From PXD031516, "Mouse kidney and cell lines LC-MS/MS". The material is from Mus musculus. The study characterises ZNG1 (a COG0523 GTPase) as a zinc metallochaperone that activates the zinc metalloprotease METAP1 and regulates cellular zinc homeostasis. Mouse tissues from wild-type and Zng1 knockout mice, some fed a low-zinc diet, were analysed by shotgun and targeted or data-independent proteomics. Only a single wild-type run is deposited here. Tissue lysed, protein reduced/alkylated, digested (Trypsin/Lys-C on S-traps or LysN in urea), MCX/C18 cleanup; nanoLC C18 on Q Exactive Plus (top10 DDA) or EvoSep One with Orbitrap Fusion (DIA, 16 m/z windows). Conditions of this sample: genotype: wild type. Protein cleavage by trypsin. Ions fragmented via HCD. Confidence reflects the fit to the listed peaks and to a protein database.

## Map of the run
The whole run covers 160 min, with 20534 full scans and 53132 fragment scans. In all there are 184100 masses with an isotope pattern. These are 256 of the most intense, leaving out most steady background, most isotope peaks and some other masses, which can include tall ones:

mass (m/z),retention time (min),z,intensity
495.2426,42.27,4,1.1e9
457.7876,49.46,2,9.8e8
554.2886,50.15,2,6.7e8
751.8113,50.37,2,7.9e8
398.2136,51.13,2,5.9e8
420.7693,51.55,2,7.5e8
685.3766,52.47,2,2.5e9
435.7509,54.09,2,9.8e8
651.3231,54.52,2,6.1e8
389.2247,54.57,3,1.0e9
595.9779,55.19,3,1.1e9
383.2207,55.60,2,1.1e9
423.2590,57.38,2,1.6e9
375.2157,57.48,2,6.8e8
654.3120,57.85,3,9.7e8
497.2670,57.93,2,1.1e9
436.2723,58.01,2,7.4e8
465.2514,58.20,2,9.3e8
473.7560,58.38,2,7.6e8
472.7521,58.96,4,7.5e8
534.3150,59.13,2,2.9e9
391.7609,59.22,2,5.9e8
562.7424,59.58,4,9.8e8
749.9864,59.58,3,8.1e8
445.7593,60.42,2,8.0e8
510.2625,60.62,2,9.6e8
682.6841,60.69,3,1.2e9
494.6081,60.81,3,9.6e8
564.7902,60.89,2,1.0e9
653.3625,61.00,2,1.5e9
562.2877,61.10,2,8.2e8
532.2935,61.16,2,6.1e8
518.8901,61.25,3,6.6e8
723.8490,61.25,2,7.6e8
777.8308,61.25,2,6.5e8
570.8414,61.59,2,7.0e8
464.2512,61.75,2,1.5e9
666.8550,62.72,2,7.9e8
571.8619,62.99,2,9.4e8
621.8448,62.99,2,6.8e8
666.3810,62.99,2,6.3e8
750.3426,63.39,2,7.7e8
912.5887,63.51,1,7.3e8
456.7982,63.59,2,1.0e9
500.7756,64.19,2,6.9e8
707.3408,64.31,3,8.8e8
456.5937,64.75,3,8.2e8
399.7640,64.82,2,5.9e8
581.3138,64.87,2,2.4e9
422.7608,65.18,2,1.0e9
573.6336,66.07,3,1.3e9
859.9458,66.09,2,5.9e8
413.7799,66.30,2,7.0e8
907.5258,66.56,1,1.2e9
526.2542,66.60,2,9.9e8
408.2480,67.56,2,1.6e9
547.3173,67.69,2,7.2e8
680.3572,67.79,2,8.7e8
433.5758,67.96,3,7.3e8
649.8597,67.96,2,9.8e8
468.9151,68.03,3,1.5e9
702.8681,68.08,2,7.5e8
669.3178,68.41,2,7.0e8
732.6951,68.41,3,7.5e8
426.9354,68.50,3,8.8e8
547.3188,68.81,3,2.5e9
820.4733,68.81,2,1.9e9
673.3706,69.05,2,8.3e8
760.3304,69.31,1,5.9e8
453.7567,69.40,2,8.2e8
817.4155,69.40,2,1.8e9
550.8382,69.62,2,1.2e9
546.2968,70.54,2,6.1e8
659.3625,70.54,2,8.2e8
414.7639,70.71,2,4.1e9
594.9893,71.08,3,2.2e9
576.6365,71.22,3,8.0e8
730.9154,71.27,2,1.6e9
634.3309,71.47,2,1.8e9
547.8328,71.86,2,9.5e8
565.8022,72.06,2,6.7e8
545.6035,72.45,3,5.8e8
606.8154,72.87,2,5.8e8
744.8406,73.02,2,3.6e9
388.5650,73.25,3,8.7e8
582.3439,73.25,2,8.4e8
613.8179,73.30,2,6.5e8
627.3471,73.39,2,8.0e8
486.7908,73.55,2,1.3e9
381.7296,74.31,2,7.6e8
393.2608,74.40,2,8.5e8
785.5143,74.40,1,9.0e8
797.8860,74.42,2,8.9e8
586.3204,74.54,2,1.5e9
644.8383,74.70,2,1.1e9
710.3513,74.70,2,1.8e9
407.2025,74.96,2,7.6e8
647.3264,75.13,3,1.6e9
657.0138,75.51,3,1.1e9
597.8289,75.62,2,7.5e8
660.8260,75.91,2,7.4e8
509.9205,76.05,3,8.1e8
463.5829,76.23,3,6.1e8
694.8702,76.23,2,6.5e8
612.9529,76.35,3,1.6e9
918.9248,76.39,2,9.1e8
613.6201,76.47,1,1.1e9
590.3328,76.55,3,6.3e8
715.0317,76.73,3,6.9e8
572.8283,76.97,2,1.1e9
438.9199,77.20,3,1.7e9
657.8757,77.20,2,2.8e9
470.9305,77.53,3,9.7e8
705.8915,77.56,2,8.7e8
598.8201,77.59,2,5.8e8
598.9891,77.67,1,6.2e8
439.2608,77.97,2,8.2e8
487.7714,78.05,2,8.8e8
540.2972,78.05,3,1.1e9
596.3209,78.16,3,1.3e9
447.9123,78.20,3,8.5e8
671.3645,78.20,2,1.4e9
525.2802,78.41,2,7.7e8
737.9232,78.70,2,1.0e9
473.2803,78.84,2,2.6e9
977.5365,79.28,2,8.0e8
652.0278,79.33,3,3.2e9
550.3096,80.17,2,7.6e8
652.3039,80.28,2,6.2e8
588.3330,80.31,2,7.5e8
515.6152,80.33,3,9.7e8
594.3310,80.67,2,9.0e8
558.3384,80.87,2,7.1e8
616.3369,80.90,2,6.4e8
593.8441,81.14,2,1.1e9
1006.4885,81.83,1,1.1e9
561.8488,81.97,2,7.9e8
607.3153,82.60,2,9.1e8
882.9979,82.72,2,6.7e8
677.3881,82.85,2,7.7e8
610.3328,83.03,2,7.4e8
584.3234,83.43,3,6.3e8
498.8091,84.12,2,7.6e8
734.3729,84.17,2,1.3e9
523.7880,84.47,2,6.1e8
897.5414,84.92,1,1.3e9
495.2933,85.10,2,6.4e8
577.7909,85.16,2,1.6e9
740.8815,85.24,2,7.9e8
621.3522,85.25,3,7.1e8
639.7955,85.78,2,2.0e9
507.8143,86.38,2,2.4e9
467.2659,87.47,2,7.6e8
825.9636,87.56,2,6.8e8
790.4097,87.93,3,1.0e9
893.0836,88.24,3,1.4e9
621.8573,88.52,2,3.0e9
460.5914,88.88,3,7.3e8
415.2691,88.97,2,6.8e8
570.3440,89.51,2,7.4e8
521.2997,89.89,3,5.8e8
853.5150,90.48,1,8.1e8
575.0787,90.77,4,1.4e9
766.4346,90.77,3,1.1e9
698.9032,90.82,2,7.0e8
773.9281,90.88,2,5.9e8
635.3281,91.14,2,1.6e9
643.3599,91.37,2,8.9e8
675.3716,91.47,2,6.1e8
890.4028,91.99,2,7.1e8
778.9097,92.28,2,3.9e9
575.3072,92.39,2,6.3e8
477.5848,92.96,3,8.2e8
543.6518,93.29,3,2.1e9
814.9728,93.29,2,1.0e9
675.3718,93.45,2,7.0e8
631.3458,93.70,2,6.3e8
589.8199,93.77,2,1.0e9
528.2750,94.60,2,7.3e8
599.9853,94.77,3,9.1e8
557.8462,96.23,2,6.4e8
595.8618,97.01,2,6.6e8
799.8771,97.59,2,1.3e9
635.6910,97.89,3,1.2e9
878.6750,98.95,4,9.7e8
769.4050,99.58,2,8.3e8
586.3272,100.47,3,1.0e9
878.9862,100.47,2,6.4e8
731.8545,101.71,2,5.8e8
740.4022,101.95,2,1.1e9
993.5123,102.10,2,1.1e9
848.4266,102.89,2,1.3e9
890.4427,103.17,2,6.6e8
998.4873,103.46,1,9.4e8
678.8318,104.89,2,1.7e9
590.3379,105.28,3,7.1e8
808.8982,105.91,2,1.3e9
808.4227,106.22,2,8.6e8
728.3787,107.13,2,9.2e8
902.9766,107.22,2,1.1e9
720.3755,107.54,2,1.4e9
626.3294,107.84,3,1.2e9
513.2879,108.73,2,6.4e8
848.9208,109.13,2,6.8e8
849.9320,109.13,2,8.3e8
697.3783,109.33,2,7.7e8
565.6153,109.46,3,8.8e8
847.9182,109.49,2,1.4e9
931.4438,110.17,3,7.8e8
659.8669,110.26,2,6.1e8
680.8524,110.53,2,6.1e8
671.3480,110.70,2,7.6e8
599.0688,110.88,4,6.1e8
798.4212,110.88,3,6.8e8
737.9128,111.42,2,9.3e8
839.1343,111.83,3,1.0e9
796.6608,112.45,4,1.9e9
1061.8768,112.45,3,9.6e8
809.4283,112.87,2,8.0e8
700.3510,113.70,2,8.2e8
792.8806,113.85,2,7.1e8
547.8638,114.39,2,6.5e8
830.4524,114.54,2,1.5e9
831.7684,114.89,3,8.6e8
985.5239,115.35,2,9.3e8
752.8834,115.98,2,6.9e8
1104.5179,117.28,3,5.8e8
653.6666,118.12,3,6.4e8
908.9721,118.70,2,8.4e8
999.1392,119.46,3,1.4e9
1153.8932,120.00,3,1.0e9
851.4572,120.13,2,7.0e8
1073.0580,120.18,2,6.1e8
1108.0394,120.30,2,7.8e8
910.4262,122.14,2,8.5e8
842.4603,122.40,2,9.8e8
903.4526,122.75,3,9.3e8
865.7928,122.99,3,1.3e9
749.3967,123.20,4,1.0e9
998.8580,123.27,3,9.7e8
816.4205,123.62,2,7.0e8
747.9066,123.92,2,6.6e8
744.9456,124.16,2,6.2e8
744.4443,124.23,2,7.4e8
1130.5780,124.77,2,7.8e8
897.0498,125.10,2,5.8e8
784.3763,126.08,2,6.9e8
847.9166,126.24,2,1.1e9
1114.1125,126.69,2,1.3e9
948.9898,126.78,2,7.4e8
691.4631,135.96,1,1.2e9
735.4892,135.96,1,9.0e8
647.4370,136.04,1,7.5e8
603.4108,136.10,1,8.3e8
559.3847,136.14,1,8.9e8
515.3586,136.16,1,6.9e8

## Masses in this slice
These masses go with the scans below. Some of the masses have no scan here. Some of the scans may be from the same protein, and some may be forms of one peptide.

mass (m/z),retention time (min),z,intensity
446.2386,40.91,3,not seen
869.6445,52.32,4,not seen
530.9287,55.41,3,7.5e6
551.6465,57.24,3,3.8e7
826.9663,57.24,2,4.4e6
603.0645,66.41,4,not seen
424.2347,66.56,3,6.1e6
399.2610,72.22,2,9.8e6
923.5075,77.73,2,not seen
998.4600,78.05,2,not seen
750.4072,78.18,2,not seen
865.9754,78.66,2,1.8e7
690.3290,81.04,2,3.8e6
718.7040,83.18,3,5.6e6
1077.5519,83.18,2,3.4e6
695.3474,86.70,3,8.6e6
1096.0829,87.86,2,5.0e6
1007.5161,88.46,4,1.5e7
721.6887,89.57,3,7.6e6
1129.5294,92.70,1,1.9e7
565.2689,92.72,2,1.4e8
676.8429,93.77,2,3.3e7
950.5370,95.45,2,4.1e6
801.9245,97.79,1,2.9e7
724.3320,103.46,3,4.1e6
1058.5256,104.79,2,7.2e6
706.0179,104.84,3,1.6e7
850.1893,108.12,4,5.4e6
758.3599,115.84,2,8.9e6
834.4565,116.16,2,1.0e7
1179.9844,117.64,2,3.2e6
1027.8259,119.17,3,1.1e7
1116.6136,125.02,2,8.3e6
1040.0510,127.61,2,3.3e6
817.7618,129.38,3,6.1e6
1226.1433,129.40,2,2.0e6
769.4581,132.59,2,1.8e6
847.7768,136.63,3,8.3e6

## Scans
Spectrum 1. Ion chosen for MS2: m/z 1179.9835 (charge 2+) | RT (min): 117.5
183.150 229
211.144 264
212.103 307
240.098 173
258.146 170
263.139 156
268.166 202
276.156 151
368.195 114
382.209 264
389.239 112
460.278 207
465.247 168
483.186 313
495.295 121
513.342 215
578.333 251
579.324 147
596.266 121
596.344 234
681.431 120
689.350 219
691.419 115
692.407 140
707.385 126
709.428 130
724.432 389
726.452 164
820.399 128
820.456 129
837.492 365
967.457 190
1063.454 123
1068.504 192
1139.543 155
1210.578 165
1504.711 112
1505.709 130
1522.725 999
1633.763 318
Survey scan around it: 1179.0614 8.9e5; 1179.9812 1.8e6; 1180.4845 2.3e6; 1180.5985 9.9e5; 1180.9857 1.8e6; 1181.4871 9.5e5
What each peak is: y(2) 263.14, b(2)-18 240.10, b(4)-18 483.19, b(5)-18 596.27
Top candidate: EQQDLEFAKEMAEDDDDSFP (tentative, 60%)
Source protein: 26S proteasome non-ATPase regulatory subunit 3 (Psmd3, P14685), if the peptide is right
Likely co-fragmented peptide: LPIGNTIQPSQAATFMNDAIEK [z=2] - b(2) 211.14, y(2) 276.16, y(3) 389.24, y(4) 460.28, b(5) 495.30, b(6) 596.34, y(6) 689.35, b(7) 709.43, y(8) 967.46, y(9) 1068.50, y(10) 1139.54, y(11) 1210.58, y(14) 1522.73

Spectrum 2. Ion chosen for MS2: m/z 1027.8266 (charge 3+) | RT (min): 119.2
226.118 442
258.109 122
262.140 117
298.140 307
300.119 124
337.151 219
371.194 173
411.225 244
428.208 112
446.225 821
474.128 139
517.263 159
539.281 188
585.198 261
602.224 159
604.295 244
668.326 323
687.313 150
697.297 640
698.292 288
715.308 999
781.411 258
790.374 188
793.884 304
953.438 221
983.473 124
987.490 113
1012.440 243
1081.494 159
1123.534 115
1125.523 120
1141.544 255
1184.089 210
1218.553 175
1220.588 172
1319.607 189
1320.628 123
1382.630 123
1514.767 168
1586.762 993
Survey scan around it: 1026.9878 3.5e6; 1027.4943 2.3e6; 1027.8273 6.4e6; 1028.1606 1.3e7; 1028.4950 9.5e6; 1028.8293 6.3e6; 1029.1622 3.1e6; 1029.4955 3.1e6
What each peak is: y(2) 262.14, y(4) 446.23, y(5) 517.26, y(6) 604.30, y(7) 790.37, y(8) 953.44, y(9) 1081.49, y(10) 1218.55, y(11) 1319.61, y(14) 1586.76, y(14)^2+ 793.88, y(21)^2+ 1184.09, b(4) 474.13, b(5) 602.22, b(6) 715.31, b(9) 1012.44, b(10) 1125.52, b(12) 1382.63, b(5)-17 585.20, b(6)-18 697.30, a(6) 687.31, int. QE 258.11, int. PAE 298.14, int. PSD 300.12, int. ELQ 371.19, int. LPAE 411.23, int. PAELQ 539.28, int. PAELQE 668.33
Top candidate: C(pyrocam)SENKLPAELQELPGLTHQYWSAPSDK (fair, 70%)
Source protein: DNA repair nuclease/redox regulator APEX1 (Apex1, P28352), if the peptide is right

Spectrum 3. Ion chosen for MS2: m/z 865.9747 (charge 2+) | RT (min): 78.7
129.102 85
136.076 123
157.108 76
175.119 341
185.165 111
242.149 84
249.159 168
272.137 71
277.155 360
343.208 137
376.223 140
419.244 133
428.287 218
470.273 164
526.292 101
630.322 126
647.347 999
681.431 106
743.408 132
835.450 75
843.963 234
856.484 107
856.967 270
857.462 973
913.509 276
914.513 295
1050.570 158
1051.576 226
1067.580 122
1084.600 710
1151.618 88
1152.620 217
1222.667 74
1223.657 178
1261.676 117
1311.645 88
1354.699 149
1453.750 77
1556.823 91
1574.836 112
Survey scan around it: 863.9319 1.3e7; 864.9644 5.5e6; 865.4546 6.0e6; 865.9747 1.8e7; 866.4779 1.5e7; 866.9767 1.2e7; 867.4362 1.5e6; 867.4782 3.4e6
What each peak is: y(1) 175.12, y(6) 647.35, y(12) 1261.68, y(15) 1574.84, b(4) 470.27, b(8) 856.48, b(10) 1084.60, b(15) 1556.82, y(1)-18 157.11, y(2)-17 272.14, y(6)-17 630.32, b(10)-17 1067.58, precursor-18^2+ 856.97, precursor-17^2+ 857.46
Top candidate: RAIELATTLDGSLTNR (good, 90%)
Source protein: N-alpha-acetyltransferase 15, NatA auxiliary subunit (Naa15, Q80UM3)

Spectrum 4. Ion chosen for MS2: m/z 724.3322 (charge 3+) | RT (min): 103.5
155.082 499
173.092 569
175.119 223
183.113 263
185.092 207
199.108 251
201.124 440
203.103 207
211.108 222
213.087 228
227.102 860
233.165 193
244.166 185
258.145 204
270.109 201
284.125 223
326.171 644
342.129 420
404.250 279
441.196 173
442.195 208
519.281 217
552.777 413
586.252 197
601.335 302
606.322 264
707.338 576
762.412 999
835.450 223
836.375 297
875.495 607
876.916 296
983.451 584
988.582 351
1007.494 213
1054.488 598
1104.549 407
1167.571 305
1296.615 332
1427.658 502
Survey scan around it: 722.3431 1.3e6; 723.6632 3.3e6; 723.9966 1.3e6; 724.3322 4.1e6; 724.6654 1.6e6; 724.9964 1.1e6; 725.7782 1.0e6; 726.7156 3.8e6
What each peak is: y(3) 404.25, y(4) 519.28, y(6) 707.34, y(7) 836.38, y(8) 983.45, y(9) 1054.49, y(10) 1167.57, y(11) 1296.62, y(12) 1427.66, y(15)^2+ 876.92, b(2) 173.09, y(2)-18 258.15, b(2)-18 155.08, b(3)-18 284.13, int. PEV 326.17, int. EDP 342.13, int. DPEV 441.20, int. PEVME 586.25
Top candidate: ATEDPEVMELAFEGMDKEK at M+2 (firm, 99%)
Source protein: Nucleolar protein 6 (Nol6, Q8R5K4)

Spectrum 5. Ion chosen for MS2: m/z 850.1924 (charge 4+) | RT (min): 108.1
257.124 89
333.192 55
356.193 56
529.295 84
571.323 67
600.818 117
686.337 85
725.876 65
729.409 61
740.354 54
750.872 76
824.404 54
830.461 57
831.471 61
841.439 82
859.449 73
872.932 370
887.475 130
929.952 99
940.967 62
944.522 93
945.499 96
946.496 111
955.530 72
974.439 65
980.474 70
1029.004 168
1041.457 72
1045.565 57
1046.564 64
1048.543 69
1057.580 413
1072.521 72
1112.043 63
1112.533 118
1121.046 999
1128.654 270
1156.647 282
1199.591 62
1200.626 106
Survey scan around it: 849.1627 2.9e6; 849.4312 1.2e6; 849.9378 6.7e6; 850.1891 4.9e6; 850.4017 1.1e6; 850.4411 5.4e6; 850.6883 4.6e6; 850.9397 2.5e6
What each peak is: y(7) 859.45, y(10) 1200.63, y(10)^2+ 600.82, y(14)^2+ 750.87, y(15)^2+ 824.40, y(16)^2+ 872.93, y(17)^2+ 929.95, y(18)^2+ 980.47, y(19)^2+ 1029.00, y(19)^3+ 686.34, y(20)^2+ 1072.52, y(21)^2+ 1121.05, b(6) 729.41, b(7) 830.46, b(8) 887.48, b(10) 1057.58, b(10)^2+ 529.30, b(11) 1156.65, y(7)-18 841.44, y(21)-18^2+ 1112.04, y(21)-17^2+ 1112.53, a(11) 1128.65, int. LNQ 356.19, b(7) isotope 831.47
Top candidate: TRNPFLTGLGVPSPTNPFGAGDQGRPTLNQMR at M+1 (good, 90%)
Source protein: Epsin-3 (Epn3, Q91W69)

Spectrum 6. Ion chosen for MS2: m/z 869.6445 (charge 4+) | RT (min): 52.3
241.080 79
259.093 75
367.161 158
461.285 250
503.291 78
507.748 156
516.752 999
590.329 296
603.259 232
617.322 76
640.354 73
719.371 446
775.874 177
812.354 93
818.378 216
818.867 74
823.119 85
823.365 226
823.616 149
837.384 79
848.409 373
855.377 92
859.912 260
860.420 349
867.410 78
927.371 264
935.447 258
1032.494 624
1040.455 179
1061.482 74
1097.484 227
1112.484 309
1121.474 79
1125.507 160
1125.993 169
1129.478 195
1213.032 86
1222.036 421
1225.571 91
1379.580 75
What each peak is: y(4) 461.29, y(5) 590.33, y(6) 719.37, y(7) 848.41, y(8) 935.45, y(9) 1032.49, y(9)^2+ 516.75, y(15)^2+ 867.41, y(19)^2+ 1125.51, y(29)^4+ 823.12, b(11) 1112.48, b(12) 1225.57, b(22)^2+ 1222.04, y(9)-18^2+ 507.75, b(19)-18^2+ 1040.46, b(22)-18^2+ 1213.03, int. EE-18 241.08, int. EE 259.09, int. PGPD 367.16, y(29)^4+ isotope 823.37, y(29)^4+ 2nd isotope 823.62
Top candidate: GKPGPDTQSEDIEEEEVKEETDPSEEESARK at M+1 (good, 90%)
Source protein: MKIAA0187 protein (Bms1, Q6ZQH0)

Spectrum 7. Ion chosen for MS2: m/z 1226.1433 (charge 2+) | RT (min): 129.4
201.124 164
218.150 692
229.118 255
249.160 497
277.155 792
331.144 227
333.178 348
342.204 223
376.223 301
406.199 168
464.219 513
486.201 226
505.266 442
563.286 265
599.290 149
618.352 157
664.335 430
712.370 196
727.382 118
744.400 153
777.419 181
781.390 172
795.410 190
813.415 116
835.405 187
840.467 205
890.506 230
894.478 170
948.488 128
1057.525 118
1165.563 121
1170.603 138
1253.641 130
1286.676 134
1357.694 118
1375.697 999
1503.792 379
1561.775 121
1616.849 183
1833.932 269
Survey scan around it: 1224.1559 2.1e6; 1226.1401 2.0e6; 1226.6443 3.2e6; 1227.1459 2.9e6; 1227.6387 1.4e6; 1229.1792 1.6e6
What each peak is: y(2) 218.15, y(3) 333.18, y(4) 464.22, y(5) 563.29, y(6) 664.34, y(7) 777.42, y(8) 890.51, y(10) 1165.56, y(12) 1375.70, y(13) 1503.79, y(16) 1833.93, b(2) 277.16, b(3) 376.22, b(4) 505.27, b(5) 618.35, b(7) 835.41, b(8) 948.49, b(13) 1561.78, b(13)^2+ 781.39, b(15)^2+ 894.48, y(2)-17 201.12, y(12)-18 1357.69, a(2) 249.16, int. VE 229.12, int. LGC(cam) 331.14, int. LVE 342.20, int. PLC(cam)D 486.20, int. PLC(cam)DL 599.29, int. PLC(cam)DLL 712.37
Top candidate: YLVELGC(cam)IKPLC(cam)DLLTVMDAK (firm, 99%)
Source protein: Importin subunit alpha-5 (Kpna1, Q60960)

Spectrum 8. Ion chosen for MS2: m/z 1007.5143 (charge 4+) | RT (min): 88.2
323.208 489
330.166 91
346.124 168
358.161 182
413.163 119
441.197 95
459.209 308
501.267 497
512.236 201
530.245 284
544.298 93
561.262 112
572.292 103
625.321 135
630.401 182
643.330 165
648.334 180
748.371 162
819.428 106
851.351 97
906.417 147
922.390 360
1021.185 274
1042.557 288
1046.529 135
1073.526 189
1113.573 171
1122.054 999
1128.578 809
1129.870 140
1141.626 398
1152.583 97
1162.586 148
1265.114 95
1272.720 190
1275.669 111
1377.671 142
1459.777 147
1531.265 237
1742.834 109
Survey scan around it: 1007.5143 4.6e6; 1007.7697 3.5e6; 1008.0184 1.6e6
What each peak is: -
Top candidate: no confident match

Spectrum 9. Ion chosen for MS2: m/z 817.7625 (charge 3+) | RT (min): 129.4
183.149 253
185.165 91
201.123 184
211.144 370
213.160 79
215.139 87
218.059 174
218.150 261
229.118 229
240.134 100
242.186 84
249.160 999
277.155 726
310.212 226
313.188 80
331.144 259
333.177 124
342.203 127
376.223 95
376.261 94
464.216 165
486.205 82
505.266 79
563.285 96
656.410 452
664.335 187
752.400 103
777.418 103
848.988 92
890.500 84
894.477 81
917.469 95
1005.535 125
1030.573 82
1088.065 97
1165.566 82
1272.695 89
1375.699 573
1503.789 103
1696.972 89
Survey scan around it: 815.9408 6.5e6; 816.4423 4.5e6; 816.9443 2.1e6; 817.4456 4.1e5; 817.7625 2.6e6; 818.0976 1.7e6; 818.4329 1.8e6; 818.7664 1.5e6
Same neutral mass as scan 7, at another charge and at about the same time. Shared peaks include that scan's y(4), y(5), y(6), y(7), y(8), y(10), y(12) and y(13).
What each peak is: y(2) 218.15, y(3) 333.18, y(4) 464.22, y(5) 563.29, y(6) 664.34, y(7) 777.42, y(8) 890.50, y(9) 1005.54, y(10) 1165.57, y(12) 1375.70, y(13) 1503.79, y(13)^2+ 752.40, y(16)^2+ 917.47, y(19)^2+ 1088.07, b(2) 277.16, b(3) 376.22, b(4) 505.27, b(15)^2+ 894.48, y(2)-17 201.12, a(2) 249.16, int. PL-28 183.15, int. LV-28 185.17, int. PL 211.14, int. LV 213.16, int. LT 215.14, int. GC(cam) 218.06, int. VE 229.12, int. IK 242.19, int. LGC(cam) 331.14, int. LVE 342.20, int. PLC(cam)D 486.21
Top candidate: YLVELGC(cam)IKPLC(cam)DLLTVMDAK (firm, 99%)
Source protein: Importin subunit alpha-5 (Kpna1, Q60960)

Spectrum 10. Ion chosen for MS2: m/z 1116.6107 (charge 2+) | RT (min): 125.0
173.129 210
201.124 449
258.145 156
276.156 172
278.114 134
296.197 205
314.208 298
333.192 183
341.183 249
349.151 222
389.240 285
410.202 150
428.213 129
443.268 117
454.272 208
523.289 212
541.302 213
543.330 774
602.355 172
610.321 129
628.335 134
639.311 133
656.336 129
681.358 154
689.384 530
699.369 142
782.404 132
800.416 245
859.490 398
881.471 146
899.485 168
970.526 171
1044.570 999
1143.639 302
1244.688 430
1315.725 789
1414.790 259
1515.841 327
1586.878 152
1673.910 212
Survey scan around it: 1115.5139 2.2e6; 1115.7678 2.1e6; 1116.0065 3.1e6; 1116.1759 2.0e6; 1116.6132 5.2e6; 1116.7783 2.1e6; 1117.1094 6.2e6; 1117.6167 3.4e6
What each peak is: y(2) 276.16, y(3) 389.24, y(5) 602.36, y(6) 689.38, y(8) 859.49, y(10) 1044.57, y(11) 1143.64, y(12) 1244.69, y(13) 1315.73, y(14) 1414.79, y(15) 1515.84, y(16) 1586.88, y(17) 1673.91, b(2) 201.12, b(3) 314.21, y(2)-18 258.15, b(3)-18 296.20, b(6)-18 541.30, b(7)-18 628.34, b(8)-18 699.37, b(9)-18 800.42, b(10)-18 899.49, b(11)-18 970.53, a(2) 173.13
Top candidate: SLLSSASATVATVGQGISNVIEK (firm, 99%)
Source protein: Protein FAM114A2 (Fam114a2, Q8VE88)

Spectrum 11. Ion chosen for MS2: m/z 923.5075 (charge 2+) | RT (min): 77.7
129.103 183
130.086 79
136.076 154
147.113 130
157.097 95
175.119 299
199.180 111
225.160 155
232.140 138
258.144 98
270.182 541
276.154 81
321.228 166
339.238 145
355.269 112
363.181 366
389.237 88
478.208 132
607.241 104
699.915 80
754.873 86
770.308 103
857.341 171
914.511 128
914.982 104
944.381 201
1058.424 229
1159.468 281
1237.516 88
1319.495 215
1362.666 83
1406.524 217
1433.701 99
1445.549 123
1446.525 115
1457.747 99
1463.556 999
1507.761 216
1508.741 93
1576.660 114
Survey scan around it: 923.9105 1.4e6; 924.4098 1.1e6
What each peak is: y(1) 147.11, y(2) 276.15, y(3) 389.24, y(15) 1507.76, b(3) 339.24, b(15) 1457.75, y(1)-18 129.10, y(1)-17 130.09, y(2)-18 258.14, b(3)-18 321.23, precursor-17^2+ 914.98
Top candidate: KPLPSGVSEAFSGTVIEK (tentative, 60%)
Source protein: Unconventional prefoldin RPB5 interactor (Uri1, Q3TLD5), if the peptide is right
Likely co-fragmented peptide: VGLIGSC(cam)TNSSYEDMGR [z=2] - b(2) 157.10, y(1) 175.12, y(2) 232.14, b(3) 270.18, y(3) 363.18, y(4) 478.21, y(6) 770.31, y(7) 857.34, y(8) 944.38, y(9) 1058.42, y(10) 1159.47, y(11) 1319.50, y(12) 1406.52, y(13) 1463.56

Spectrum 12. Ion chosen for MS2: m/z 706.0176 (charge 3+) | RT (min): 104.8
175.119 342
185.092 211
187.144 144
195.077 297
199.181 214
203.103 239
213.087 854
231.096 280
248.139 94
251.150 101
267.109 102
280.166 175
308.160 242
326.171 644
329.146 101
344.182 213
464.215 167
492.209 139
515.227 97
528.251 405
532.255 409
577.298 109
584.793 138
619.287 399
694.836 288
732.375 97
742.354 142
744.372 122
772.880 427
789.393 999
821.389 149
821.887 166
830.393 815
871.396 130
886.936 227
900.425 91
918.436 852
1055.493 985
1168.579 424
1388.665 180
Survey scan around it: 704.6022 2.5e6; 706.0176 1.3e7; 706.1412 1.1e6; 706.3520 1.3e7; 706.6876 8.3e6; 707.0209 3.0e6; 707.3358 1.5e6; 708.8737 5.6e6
What each peak is: y(1) 175.12, y(4) 532.26, y(5) 619.29, y(6) 732.38, y(7) 789.39, y(8) 918.44, y(9) 1055.49, y(9)^2+ 528.25, y(10) 1168.58, y(10)^2+ 584.79, y(12) 1388.67, y(12)^2+ 694.84, y(13)^2+ 744.37, y(14)^2+ 772.88, y(15)^2+ 830.39, y(16)^2+ 886.94, b(2) 231.10, b(3) 344.18, y(4)-17 515.23, y(8)-18 900.43, y(15)-18^2+ 821.39, y(15)-17^2+ 821.89, b(2)-18 213.09, b(3)-18 326.17, a(2) 203.10, int. SP 185.09, int. LH 251.15, int. HE 267.11, int. N(deam)GVG 329.15
Top candidate: ETLLN(deam)GVGYLHEGLSPMER (firm, 99%)
Source protein: U5 small nuclear ribonucleoprotein 200 kDa helicase (Snrnp200, Q6P4T2)

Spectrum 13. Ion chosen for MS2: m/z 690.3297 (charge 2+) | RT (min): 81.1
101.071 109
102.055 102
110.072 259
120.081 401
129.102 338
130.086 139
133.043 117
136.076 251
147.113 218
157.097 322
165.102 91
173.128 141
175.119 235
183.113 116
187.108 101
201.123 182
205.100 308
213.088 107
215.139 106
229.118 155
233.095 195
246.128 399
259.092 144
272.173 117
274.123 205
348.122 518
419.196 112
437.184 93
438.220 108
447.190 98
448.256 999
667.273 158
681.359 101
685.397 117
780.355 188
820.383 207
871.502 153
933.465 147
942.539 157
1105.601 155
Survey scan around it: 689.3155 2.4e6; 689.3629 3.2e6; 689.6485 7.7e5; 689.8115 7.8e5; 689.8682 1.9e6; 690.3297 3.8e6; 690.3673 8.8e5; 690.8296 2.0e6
What each peak is: y(1) 147.11, y(4) 448.26, y(8) 820.38, y(9) 933.47, b(2) 233.10, b(3) 348.12, b(4) 447.19, y(1)-18 129.10, y(1)-17 130.09, a(2) 205.10, a(4) 419.20, imm(E) 102.06, imm(F) 120.08
Top candidate: TMDVIAEGDPGFK (firm, 99%)
Source protein: Protein FAM114A2 (Fam114a2, Q8VE88)

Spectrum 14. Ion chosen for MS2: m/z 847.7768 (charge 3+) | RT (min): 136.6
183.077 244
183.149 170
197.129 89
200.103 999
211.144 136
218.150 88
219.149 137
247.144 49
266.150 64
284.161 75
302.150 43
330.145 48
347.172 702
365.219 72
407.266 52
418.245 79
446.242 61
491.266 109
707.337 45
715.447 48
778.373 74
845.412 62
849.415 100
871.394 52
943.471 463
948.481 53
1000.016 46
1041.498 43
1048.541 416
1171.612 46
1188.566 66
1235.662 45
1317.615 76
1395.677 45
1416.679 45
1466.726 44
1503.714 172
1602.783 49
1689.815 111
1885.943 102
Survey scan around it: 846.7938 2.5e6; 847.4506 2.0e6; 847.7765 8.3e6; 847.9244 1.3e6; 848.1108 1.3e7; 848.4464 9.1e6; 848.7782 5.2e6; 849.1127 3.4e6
What each peak is: -
Top candidate: unknown

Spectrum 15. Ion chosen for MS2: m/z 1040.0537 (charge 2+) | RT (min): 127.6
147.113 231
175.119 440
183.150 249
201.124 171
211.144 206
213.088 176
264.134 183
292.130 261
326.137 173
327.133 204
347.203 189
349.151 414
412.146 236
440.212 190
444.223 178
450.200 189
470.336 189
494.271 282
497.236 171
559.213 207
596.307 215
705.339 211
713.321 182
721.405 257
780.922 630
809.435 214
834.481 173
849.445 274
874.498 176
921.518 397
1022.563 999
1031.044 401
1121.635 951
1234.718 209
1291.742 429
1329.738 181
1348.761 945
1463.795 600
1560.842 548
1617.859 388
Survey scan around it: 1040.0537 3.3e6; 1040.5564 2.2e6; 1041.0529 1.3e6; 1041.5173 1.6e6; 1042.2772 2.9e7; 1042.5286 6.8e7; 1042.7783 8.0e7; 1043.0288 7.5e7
What each peak is: y(1) 175.12, y(3) 347.20, y(4) 494.27, y(6) 721.41, y(7) 834.48, y(8) 921.52, y(9) 1022.56, y(10) 1121.64, y(11) 1234.72, y(12) 1291.74, y(13) 1348.76, y(14) 1463.80, y(15) 1560.84, y(15)^2+ 780.92, y(16) 1617.86, y(16)^2+ 809.44, b(2) 292.13, b(3) 349.15, b(4)-18 444.22, b(7)-18 713.32, a(2) 264.13, precursor-18^2+ 1031.04, int. VT 201.12, int. PN(deam) 213.09, int. GPN(deam)G 327.13, int. PN(deam)GGI 440.21
Top candidate: QYGLGPN(deam)GGIVTSLNLFATR (firm, 99%)
Source protein: GPN-loop GTPase 1 (Gpn1, Q8VCE2)

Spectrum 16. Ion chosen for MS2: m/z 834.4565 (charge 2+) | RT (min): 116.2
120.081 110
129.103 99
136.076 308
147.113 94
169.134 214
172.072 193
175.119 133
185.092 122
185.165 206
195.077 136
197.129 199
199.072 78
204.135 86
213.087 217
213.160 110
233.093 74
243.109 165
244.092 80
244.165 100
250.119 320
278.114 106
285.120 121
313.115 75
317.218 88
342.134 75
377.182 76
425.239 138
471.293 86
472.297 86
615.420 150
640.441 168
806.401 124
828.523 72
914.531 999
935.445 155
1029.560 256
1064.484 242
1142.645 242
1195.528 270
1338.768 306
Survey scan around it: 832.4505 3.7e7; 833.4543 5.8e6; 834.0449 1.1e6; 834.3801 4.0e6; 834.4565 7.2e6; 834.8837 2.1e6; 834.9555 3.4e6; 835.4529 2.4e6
What each peak is: y(1) 175.12, y(5) 615.42, y(8) 914.53, y(9) 1029.56, y(10) 1142.65, y(12) 1338.77, b(2) 172.07, b(3) 243.11, b(4)-17 313.12, int. PVLD 425.24
Top candidate: GNASPVLDPSDLILTR (firm, 99%)
Source protein: GPN-loop GTPase 1 (Gpn1, Q8VCE2)

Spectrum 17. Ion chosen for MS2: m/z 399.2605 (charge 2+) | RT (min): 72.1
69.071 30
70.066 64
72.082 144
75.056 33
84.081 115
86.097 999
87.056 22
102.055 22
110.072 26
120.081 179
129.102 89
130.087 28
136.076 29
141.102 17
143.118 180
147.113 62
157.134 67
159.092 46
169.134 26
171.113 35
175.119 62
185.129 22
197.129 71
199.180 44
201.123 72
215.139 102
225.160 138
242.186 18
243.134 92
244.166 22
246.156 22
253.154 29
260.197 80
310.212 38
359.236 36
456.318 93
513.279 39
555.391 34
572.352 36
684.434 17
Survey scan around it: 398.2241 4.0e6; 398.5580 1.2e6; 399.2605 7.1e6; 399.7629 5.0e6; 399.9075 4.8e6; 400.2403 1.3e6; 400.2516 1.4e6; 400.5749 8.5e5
What each peak is: y(1) 147.11, y(2) 260.20, y(4) 456.32, y(5) 555.39, y(6) 684.43, b(2) 243.13, y(1)-18 129.10, y(1)-17 130.09, y(2)-18 242.19, a(2) 215.14, int. VP-28 169.13, int. VP 197.13, int. PVL 310.21, imm(P) 70.07, imm(V) 72.08, imm(K-17) 84.08, imm(L/I) 86.10, imm(E) 102.06
Top candidate: IEVPVLK (firm, 99%)
Source protein: Protein Spindly (Spdl1, Q923A2)

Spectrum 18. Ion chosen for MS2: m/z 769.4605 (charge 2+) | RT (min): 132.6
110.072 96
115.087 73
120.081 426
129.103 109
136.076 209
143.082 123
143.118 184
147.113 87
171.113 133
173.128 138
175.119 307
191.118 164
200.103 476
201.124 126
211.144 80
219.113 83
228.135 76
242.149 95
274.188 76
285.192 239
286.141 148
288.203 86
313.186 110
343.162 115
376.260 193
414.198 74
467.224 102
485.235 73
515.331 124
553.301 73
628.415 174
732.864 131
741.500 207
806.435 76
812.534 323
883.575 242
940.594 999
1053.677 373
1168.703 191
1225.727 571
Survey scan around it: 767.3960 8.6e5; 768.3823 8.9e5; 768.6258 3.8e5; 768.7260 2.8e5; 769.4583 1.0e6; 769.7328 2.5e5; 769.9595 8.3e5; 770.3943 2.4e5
What each peak is: y(1) 175.12, y(2) 274.19, y(4) 515.33, y(5) 628.42, y(6) 741.50, y(7) 812.53, y(8) 883.58, y(9) 940.59, y(10) 1053.68, y(11) 1168.70, y(12) 1225.73, b(2) 143.08, b(3) 200.10, b(4) 313.19, b(6) 485.24, b(6)-18 467.22, a(2) 115.09, a(4) 285.19, int. GL-28 143.12, int. GL 171.11, int. GLG 228.14, int. LQ 242.15, int. LGD 286.14, int. GLGD 343.16
Top candidate: AAGLGDLGAALLQLVR (firm, 99%)
Source protein: Steroid hormone receptor ERR1 (Esrra, O08580)

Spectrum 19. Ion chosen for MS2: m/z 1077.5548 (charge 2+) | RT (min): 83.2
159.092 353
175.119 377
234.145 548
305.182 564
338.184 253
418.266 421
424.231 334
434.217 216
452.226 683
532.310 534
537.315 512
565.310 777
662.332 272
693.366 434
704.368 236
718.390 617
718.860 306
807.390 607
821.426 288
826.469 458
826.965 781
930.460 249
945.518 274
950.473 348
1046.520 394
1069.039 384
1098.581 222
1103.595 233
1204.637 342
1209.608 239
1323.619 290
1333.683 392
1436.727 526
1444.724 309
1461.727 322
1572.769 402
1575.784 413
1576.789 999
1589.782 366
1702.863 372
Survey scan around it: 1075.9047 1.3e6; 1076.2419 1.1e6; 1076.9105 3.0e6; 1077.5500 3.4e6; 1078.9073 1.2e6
What each peak is: y(2) 234.15, y(3) 305.18, y(4) 418.27, y(5) 532.31, y(6) 718.39, y(8) 945.52, y(10) 1103.60, y(11) 1204.64, y(12) 1333.68, y(13) 1461.73, y(14) 1589.78, y(15) 1702.86, b(4) 452.23, b(5) 565.31, b(6) 693.37, b(7) 821.43, b(8) 950.47, b(11) 1209.61, b(12) 1323.62, b(13) 1436.73, b(13)^2+ 718.86, y(13)-17 1444.72, y(14)-17 1572.77, b(4)-18 434.22, a(4) 424.23, a(5) 537.32, precursor-17^2+ 1069.04, int. SHL 338.18, imm(W) 159.09
Top candidate: LNSHLQQETSANLWNLASK (firm, 99%)
Source protein: FAST kinase domain-containing protein 5, mitochondrial (Fastkd5, Q7TMV3)

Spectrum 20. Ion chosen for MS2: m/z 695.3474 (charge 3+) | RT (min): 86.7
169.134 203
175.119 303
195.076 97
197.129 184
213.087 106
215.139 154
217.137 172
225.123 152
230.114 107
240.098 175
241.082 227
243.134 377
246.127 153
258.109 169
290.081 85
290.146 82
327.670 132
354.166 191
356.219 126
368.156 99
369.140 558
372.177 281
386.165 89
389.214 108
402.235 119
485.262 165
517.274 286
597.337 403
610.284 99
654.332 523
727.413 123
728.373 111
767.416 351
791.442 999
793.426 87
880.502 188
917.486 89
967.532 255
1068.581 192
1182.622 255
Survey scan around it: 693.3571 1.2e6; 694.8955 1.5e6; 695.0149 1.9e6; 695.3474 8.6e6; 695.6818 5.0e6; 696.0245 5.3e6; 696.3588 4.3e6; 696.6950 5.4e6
What each peak is: y(1) 175.12, y(2) 290.15, y(3) 389.21, y(4) 517.27, y(5) 654.33, y(5)^2+ 327.67, y(6) 767.42, y(7) 880.50, y(8) 967.53, y(9) 1068.58, y(10) 1182.62, y(12)^2+ 728.37, b(2) 258.11, b(3) 386.17, b(2)-18 240.10, b(2)-17 241.08, b(3)-18 368.16, b(3)-17 369.14, b(5)-18 610.28, a(2) 230.11, int. LE-28 215.14, int. LE-18 225.12, int. LE 243.13, int. EC(cam) 290.08
Top candidate: QEQLEC(cam)LNTSLLHQVDR at M+1 (firm, 99%)
Source protein: Protein Spindly (Spdl1, Q923A2)

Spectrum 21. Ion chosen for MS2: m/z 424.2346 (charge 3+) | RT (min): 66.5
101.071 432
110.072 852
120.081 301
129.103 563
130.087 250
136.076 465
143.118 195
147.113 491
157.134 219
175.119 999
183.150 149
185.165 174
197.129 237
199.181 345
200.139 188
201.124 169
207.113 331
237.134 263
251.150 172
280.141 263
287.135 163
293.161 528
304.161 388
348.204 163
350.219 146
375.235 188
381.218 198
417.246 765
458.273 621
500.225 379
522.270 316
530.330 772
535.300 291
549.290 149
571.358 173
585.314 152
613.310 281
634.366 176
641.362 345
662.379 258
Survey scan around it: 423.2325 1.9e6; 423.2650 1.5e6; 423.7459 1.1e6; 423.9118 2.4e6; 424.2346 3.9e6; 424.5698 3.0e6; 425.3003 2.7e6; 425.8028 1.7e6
What each peak is: y(1) 175.12, y(2) 304.16, y(3) 417.25, y(4) 530.33, b(3) 280.14, b(5) 500.23, b(6) 613.31, y(2)-17 287.14, y(5)-17 641.36, a(6) 585.31, imm(Q) 101.07, imm(H) 110.07, imm(Y) 136.08
Top candidate: AAHYGLQLLER (firm, 99%)
Source protein: Protein Spindly (Spdl1, Q923A2)

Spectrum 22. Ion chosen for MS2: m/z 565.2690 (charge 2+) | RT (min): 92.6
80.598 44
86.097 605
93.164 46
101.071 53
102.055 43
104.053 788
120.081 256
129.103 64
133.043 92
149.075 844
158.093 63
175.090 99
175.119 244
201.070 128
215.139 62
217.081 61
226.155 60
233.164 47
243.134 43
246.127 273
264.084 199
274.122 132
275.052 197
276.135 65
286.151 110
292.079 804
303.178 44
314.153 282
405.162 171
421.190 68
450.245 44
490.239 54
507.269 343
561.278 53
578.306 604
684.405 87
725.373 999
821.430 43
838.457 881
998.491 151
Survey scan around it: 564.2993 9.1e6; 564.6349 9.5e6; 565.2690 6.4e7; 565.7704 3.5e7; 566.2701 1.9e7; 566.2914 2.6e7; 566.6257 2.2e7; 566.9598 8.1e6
What each peak is: y(1) 175.12, y(2) 303.18, y(3) 450.25, y(4) 507.27, y(5) 578.31, y(6) 725.37, y(7) 838.46, y(8) 998.49, b(2) 292.08, b(3) 405.16, y(1)-17 158.09, y(2)-17 286.15, y(4)-17 490.24, y(5)-17 561.28, y(7)-17 821.43, a(2) 264.08, int. C(cam)L-28 246.13, int. C(cam)L 274.12, int. FQ 276.14, int. C(cam)LF 421.19, imm(L/I) 86.10, imm(Q) 101.07, imm(M) 104.05, imm(F) 120.08, imm(C(cam)) 133.04
Top candidate: MC(cam)LFAGFQR (firm, 99%)
Source protein: Heterogeneous nuclear ribonucleoprotein U (Hnrnpu, Q8VEK3)

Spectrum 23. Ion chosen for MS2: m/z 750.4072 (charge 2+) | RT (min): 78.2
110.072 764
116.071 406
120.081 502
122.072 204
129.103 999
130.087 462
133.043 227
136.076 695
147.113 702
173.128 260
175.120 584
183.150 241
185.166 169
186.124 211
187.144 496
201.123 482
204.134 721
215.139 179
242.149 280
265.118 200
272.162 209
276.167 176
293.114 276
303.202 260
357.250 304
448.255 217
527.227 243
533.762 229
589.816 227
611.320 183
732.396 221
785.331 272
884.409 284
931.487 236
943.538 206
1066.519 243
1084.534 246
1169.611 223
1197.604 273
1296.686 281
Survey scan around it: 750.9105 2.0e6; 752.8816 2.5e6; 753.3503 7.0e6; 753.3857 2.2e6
What each peak is: y(1) 147.11, y(2) 204.13, y(3) 303.20, b(7) 785.33, b(8) 884.41, b(10) 1084.53, b(11) 1197.60, b(12) 1296.69, y(1)-18 129.10, y(1)-17 130.09, y(2)-18 186.12, b(10)-18 1066.52, b(10)-18^2+ 533.76, a(11) 1169.61
Top candidate: RDEPTGEVLSLVGK (good, 90%)
Source protein: U5 small nuclear ribonucleoprotein 200 kDa helicase (Snrnp200, Q6P4T2)

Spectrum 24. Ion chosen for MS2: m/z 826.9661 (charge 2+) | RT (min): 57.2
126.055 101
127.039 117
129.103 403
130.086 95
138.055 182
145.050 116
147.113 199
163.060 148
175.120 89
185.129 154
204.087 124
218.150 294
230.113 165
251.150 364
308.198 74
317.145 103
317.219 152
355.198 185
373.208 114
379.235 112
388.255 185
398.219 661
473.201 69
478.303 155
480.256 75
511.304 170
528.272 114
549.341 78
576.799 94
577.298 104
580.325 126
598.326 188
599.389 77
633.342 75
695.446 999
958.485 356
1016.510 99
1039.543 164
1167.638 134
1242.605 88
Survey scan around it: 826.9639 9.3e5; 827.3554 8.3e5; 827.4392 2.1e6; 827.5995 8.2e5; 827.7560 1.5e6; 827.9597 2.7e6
What each peak is: y(1) 147.11, y(2) 218.15, y(3) 317.22, y(4) 388.26, y(7) 695.45, y(10) 1039.54, y(11) 1167.64, b(2) 185.13, b(4) 373.21, b(9) 958.49, b(10)^2+ 528.27, b(11)^2+ 576.80, b(12)^2+ 633.34, y(1)-18 129.10, y(1)-17 130.09, b(4)-18 355.20, int. PPI 308.20, int. PPIA 379.24, int. KDND 473.20, int. PPIAV 478.30, int. PPIAVA 549.34, b(11)^2+ isotope 577.30
Top candidate: IASTLKDNDPPIAVAK (firm, 99%)
Source protein: Protein disulfide-isomerase A4 (Pdia4, P08003)

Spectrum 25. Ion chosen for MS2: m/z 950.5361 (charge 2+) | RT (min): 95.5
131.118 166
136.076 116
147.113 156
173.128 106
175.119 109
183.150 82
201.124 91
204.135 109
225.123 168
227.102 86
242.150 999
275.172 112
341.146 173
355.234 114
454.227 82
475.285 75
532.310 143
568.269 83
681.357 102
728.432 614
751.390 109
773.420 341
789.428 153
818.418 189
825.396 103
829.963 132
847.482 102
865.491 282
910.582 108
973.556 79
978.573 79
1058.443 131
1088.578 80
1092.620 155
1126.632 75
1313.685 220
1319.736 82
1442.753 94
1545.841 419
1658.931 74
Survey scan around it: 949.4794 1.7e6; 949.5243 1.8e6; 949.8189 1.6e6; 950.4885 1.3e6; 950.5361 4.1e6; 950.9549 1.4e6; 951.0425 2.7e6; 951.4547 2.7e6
What each peak is: y(1) 147.11, y(2) 204.14, y(3) 275.17, y(5) 475.29, y(6) 532.31, y(8) 728.43, y(9) 865.49, y(10) 978.57, y(11) 1092.62, y(13) 1319.74, y(15) 1545.84, y(15)^2+ 773.42, y(16) 1658.93, y(16)^2+ 829.96, b(2) 242.15, b(3) 355.23, y(9)-18 847.48, b(2)-17 225.12, int. SL-28 173.13, int. SL 201.12, int. PE 227.10, int. PEN 341.15, int. PENLNI 681.36
Top candidate: LQLPENLNIHPVGSLAGK (firm, 99%)
Source protein: Ankyrin repeat and SOCS box protein 6 (Asb6, Q91ZU1)

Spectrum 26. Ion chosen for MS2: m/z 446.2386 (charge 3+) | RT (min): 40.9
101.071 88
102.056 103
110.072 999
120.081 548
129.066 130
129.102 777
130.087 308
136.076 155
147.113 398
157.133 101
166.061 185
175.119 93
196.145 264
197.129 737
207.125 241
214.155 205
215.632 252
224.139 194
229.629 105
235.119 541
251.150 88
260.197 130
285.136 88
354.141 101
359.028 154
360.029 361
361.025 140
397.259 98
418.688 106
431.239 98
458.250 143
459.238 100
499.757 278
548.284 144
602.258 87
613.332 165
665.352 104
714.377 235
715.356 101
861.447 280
What each peak is: y(1) 147.11, y(2) 260.20, y(3) 397.26, y(5) 613.33, y(6) 714.38, y(7) 861.45, y(8)^2+ 499.76, y(9)^2+ 548.28, y(1)-18 129.10, y(1)-17 130.09, b(2)-18 224.14, b(4)-18 458.25, b(4)-17 459.24, b(4)-18^2+ 229.63, a(1) 101.07, a(2) 214.16, int. PH-28 207.13, int. PH 235.12, int. HI 251.15, int. HF 285.14, int. SEH 354.14, imm(E) 102.06, imm(H) 110.07, imm(F) 120.08
Top candidate: QLPHFTSEHIK (firm, 99%)
Source protein: U5 small nuclear ribonucleoprotein 200 kDa helicase (Snrnp200, Q6P4T2)

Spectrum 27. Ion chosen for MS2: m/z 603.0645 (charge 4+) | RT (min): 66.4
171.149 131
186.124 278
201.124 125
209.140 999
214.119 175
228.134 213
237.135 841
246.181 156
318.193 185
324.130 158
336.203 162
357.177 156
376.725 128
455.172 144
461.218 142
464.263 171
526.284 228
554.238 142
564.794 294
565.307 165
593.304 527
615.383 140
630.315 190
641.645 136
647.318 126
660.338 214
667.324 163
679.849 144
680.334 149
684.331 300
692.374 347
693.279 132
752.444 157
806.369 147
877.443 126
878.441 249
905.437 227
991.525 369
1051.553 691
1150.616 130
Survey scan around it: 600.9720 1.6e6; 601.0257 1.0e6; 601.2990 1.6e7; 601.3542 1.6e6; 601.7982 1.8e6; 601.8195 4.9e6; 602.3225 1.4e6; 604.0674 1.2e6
What each peak is: y(2) 246.18, y(5) 615.38, y(6) 752.44, y(6)^2+ 376.73, y(9) 1051.55, y(9)^2+ 526.28, y(10) 1150.62, b(2) 237.14, b(3) 336.20, b(4) 464.26, b(5) 593.30, b(6) 692.37, b(9) 991.53, b(10)^2+ 564.79, b(11)^2+ 630.32, b(12)^2+ 679.85, b(17)^3+ 641.65, b(18)^3+ 684.33, b(3)-18 318.19, a(2) 209.14, a(5) 565.31, int. VQ 228.13, int. GEH 324.13, int. VQE 357.18, int. GEHM 455.17
Top candidate: HVVQEVLGEHMVPSDHQQIVK (firm, 99%)
Source protein: Probable RNA-binding protein EIF1AD (Eif1ad, Q3THJ3)

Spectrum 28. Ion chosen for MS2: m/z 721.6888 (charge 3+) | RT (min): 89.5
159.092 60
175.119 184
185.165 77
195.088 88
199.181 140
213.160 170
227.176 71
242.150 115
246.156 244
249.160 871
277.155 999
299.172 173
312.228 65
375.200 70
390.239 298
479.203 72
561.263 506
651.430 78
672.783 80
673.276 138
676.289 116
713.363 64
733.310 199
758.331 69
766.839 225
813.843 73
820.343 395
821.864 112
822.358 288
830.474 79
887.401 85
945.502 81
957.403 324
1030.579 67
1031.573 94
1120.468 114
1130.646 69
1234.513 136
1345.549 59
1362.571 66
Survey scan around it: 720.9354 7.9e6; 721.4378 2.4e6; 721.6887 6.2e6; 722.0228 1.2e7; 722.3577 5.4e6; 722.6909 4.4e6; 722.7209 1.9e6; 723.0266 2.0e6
What each peak is: y(1) 175.12, y(2) 246.16, y(3) 375.20, y(5) 561.26, y(6) 676.29, y(7) 733.31, y(8) 820.34, y(9) 957.40, y(9)^2+ 479.20, y(10) 1120.47, y(11) 1234.51, y(12) 1362.57, y(14)^2+ 766.84, b(2) 277.16, b(3) 390.24, y(12)-17 1345.55, y(12)-18^2+ 672.78, y(12)-17^2+ 673.28, y(14)-17^2+ 758.33, y(15)-18^2+ 821.86, y(15)-17^2+ 822.36, a(2) 249.16, int. LL-28 199.18, int. LL 227.18, int. LQ 242.15, int. LQG 299.17
Top candidate: LYLLQGIQNYHSGN(deam)GEEAR (firm, 99%)
Source protein: NEDD8 ultimate buster 1 (Nub1, P54729)

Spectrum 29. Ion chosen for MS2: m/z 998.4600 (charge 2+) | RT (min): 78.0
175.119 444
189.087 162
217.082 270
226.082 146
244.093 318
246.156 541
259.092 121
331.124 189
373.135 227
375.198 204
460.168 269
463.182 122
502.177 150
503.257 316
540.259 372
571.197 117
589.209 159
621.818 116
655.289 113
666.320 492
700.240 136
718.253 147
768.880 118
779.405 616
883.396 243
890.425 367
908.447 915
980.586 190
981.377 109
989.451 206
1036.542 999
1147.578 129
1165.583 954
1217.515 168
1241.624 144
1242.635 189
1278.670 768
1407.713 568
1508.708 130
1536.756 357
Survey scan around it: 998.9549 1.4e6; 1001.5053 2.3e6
What each peak is: y(1) 175.12, y(2) 246.16, y(3) 375.20, y(4) 503.26, y(5) 666.32, y(6) 779.41, y(7) 908.45, y(8) 1036.54, y(9) 1165.58, y(10) 1278.67, y(11) 1407.71, y(12) 1536.76, y(12)^2+ 768.88, y(14)^2+ 890.43, b(2) 217.08, b(3) 331.12, b(4) 460.17, b(5) 589.21, b(6) 718.25, b(10) 1217.52, y(9)-18 1147.58, b(5)-18 571.20, b(6)-18 700.24, a(2) 189.09, precursor-18^2+ 989.45, int. EN-18 226.08, int. EN 244.09, int. EE 259.09, int. ENE 373.14, int. ENEE 502.18
Top candidate: SENEEELEKELYQEAR (firm, 99%)
Source protein: Metaxin-1 (Mtx1, P47802)

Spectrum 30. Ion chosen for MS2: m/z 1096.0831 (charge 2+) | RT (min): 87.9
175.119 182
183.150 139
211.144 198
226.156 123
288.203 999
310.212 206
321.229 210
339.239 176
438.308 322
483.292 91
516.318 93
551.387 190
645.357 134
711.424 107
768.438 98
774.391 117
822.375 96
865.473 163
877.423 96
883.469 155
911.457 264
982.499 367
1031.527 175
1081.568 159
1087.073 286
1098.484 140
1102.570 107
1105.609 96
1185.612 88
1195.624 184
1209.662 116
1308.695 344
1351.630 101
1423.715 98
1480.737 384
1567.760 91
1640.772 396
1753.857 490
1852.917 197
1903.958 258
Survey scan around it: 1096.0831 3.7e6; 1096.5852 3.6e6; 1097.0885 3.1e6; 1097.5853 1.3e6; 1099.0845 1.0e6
What each peak is: y(1) 175.12, y(2) 288.20, y(4) 516.32, y(5) 645.36, y(6) 774.39, y(7) 911.46, y(8) 982.50, y(9) 1081.57, y(10) 1195.62, y(11) 1308.70, y(12) 1423.72, y(13) 1480.74, y(14) 1640.77, y(15) 1753.86, y(15)^2+ 877.42, y(16) 1852.92, b(2) 226.16, b(3) 339.24, b(4) 438.31, b(5) 551.39, b(6) 711.42, b(7) 768.44, b(8) 883.47, b(11) 1209.66, b(17) 1903.96, b(3)-18 321.23, b(8)-18 865.47, precursor-18^2+ 1087.07, int. PL-28 183.15, int. PL 211.14, int. PLV 310.21
Top candidate: KPLVLC(cam)GDLNVAHEEIDLR (firm, 99%)
Source protein: DNA repair nuclease/redox regulator APEX1 (Apex1, P28352)

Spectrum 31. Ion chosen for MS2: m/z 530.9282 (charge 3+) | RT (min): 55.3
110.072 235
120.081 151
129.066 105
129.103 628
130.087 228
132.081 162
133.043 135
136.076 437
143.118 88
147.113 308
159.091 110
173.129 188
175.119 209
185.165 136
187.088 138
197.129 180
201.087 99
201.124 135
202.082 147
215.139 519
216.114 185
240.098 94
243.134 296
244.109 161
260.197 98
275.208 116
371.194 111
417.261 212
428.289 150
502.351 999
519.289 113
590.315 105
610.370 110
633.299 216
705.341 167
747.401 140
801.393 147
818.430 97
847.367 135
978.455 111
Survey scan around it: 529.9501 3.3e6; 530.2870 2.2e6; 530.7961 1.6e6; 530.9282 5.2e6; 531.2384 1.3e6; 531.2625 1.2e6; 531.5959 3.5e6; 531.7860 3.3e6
What each peak is: y(1) 147.11, y(2) 275.21, y(5) 590.32, y(6) 705.34, y(7) 818.43, y(8) 978.46, b(2) 243.13, b(3) 371.19, y(1)-18 129.10, y(1)-17 130.09, y(7)-17 801.39, a(2) 215.14, imm(C(cam)) 133.04
Top candidate: LEQLEC(cam)LDDAEKK (firm, 99%)
Source protein: NEDD8 ultimate buster 1 (Nub1, P54729)

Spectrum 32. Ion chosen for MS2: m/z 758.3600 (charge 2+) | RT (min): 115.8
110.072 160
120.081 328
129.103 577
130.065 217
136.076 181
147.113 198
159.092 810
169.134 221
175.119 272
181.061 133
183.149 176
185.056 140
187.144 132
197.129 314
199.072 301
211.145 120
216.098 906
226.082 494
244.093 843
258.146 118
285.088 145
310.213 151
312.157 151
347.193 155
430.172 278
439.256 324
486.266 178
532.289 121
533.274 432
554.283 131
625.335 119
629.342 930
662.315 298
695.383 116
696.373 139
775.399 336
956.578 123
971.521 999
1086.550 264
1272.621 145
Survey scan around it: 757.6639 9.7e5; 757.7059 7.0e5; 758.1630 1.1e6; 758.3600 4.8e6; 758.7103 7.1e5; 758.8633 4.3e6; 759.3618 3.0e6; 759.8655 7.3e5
What each peak is: y(1) 147.11, y(3) 347.19, y(4) 533.27, y(5) 662.32, y(6) 775.40, y(8) 971.52, y(8)^2+ 486.27, y(9) 1086.55, y(10) 1272.62, b(2) 244.09, b(3) 430.17, y(1)-18 129.10, y(2)-18 258.15, b(2)-18 226.08, a(2) 216.10, int. PV-28 169.13, int. PV 197.13, int. PVI 310.21, int. DPV 312.16, int. PVIE 439.26, int. PVIEW 625.34, int. PVIEWA 696.37, imm(W) 159.09
Top candidate: NEWDPVIEWAEK (firm, 99%)
Source protein: ATP synthase mitochondrial F1 complex assembly factor 2 (Atpaf2, Q91YY4)

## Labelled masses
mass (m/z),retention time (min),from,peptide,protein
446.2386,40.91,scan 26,QLPHFTSEHIK,Snrnp200
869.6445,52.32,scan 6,GKPGPDTQSEDIEEEEVKEETDPSEEESARK at M+1,Bms1
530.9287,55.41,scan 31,LEQLEC(cam)LDDAEKK,Nub1
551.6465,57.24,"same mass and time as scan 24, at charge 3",IASTLKDNDPPIAVAK,Pdia4
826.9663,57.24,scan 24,IASTLKDNDPPIAVAK,Pdia4
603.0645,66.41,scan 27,HVVQEVLGEHMVPSDHQQIVK,Eif1ad
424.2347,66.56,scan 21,AAHYGLQLLER,Spdl1
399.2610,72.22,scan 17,IEVPVLK,Spdl1
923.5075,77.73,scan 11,KPLPSGVSEAFSGTVIEK (uncertain),"Uri1, if the peptide is right"
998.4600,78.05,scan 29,SENEEELEKELYQEAR,Mtx1
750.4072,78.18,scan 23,RDEPTGEVLSLVGK,Snrnp200
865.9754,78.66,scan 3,RAIELATTLDGSLTNR,Naa15
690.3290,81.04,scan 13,TMDVIAEGDPGFK,Fam114a2
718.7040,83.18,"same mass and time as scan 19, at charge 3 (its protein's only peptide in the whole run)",LNSHLQQETSANLWNLASK,Fastkd5 (rests on one peptide)
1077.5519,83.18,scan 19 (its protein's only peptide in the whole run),LNSHLQQETSANLWNLASK,Fastkd5 (rests on one peptide)
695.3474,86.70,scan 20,QEQLEC(cam)LNTSLLHQVDR at M+1,Spdl1
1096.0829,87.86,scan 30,KPLVLC(cam)GDLNVAHEEIDLR,Apex1
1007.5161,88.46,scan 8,unlabelled,-
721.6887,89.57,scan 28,LYLLQGIQNYHSGN(deam)GEEAR,Nub1
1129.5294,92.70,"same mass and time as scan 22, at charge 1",MC(cam)LFAGFQR,Hnrnpu
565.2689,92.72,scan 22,MC(cam)LFAGFQR,Hnrnpu
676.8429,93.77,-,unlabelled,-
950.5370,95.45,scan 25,LQLPENLNIHPVGSLAGK,Asb6
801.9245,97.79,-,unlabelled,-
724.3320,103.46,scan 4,ATEDPEVMELAFEGMDKEK at M+2,Nol6
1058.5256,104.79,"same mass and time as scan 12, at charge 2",ETLLN(deam)GVGYLHEGLSPMER,Snrnp200
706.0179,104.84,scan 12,ETLLN(deam)GVGYLHEGLSPMER,Snrnp200
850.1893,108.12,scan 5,TRNPFLTGLGVPSPTNPFGAGDQGRPTLNQMR at M+1,Epn3
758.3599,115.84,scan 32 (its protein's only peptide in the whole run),NEWDPVIEWAEK,Atpaf2 (rests on one peptide)
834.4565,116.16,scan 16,GNASPVLDPSDLILTR,Gpn1
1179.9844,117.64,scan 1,EQQDLEFAKEMAEDDDDSFP (uncertain),"Psmd3, if the peptide is right"
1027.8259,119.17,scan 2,C(pyrocam)SENKLPAELQELPGLTHQYWSAPSDK (uncertain),"Apex1, if the peptide is right"
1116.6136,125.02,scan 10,SLLSSASATVATVGQGISNVIEK,Fam114a2
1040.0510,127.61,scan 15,QYGLGPN(deam)GGIVTSLNLFATR,Gpn1
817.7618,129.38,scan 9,YLVELGC(cam)IKPLC(cam)DLLTVMDAK,Kpna1
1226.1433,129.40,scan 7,YLVELGC(cam)IKPLC(cam)DLLTVMDAK,Kpna1
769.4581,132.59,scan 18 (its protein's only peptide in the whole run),AAGLGDLGAALLQLVR,Esrra (rests on one peptide)
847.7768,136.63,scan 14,unlabelled,-

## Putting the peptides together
- Scans 10 and 13: 2 peptides of Protein FAM114A2 (Fam114a2, Q8VE88). These scans cover residues 88-110 and 180-192 of its 497 residues.
- Scans 12, 23 and 26: 3 peptides of U5 small nuclear ribonucleoprotein 200 kDa helicase (Snrnp200, Q6P4T2). These scans cover residues 33-46, 1611-1629 and 1962-1972 of its 2136 residues.
- Scans 15 and 16: 2 peptides of GPN-loop GTPase 1 (Gpn1, Q8VCE2). These scans cover residues 82-101 and 311-326 of its 372 residues.
- Scans 17, 20 and 21: 3 peptides of Protein Spindly (Spdl1, Q923A2). These scans cover residues 22-32, 191-207 and 446-452 of its 608 residues.
- Scans 28 and 31: 2 peptides of NEDD8 ultimate buster 1 (Nub1, P54729). These scans cover residues 293-305 and 341-359 of its 614 residues.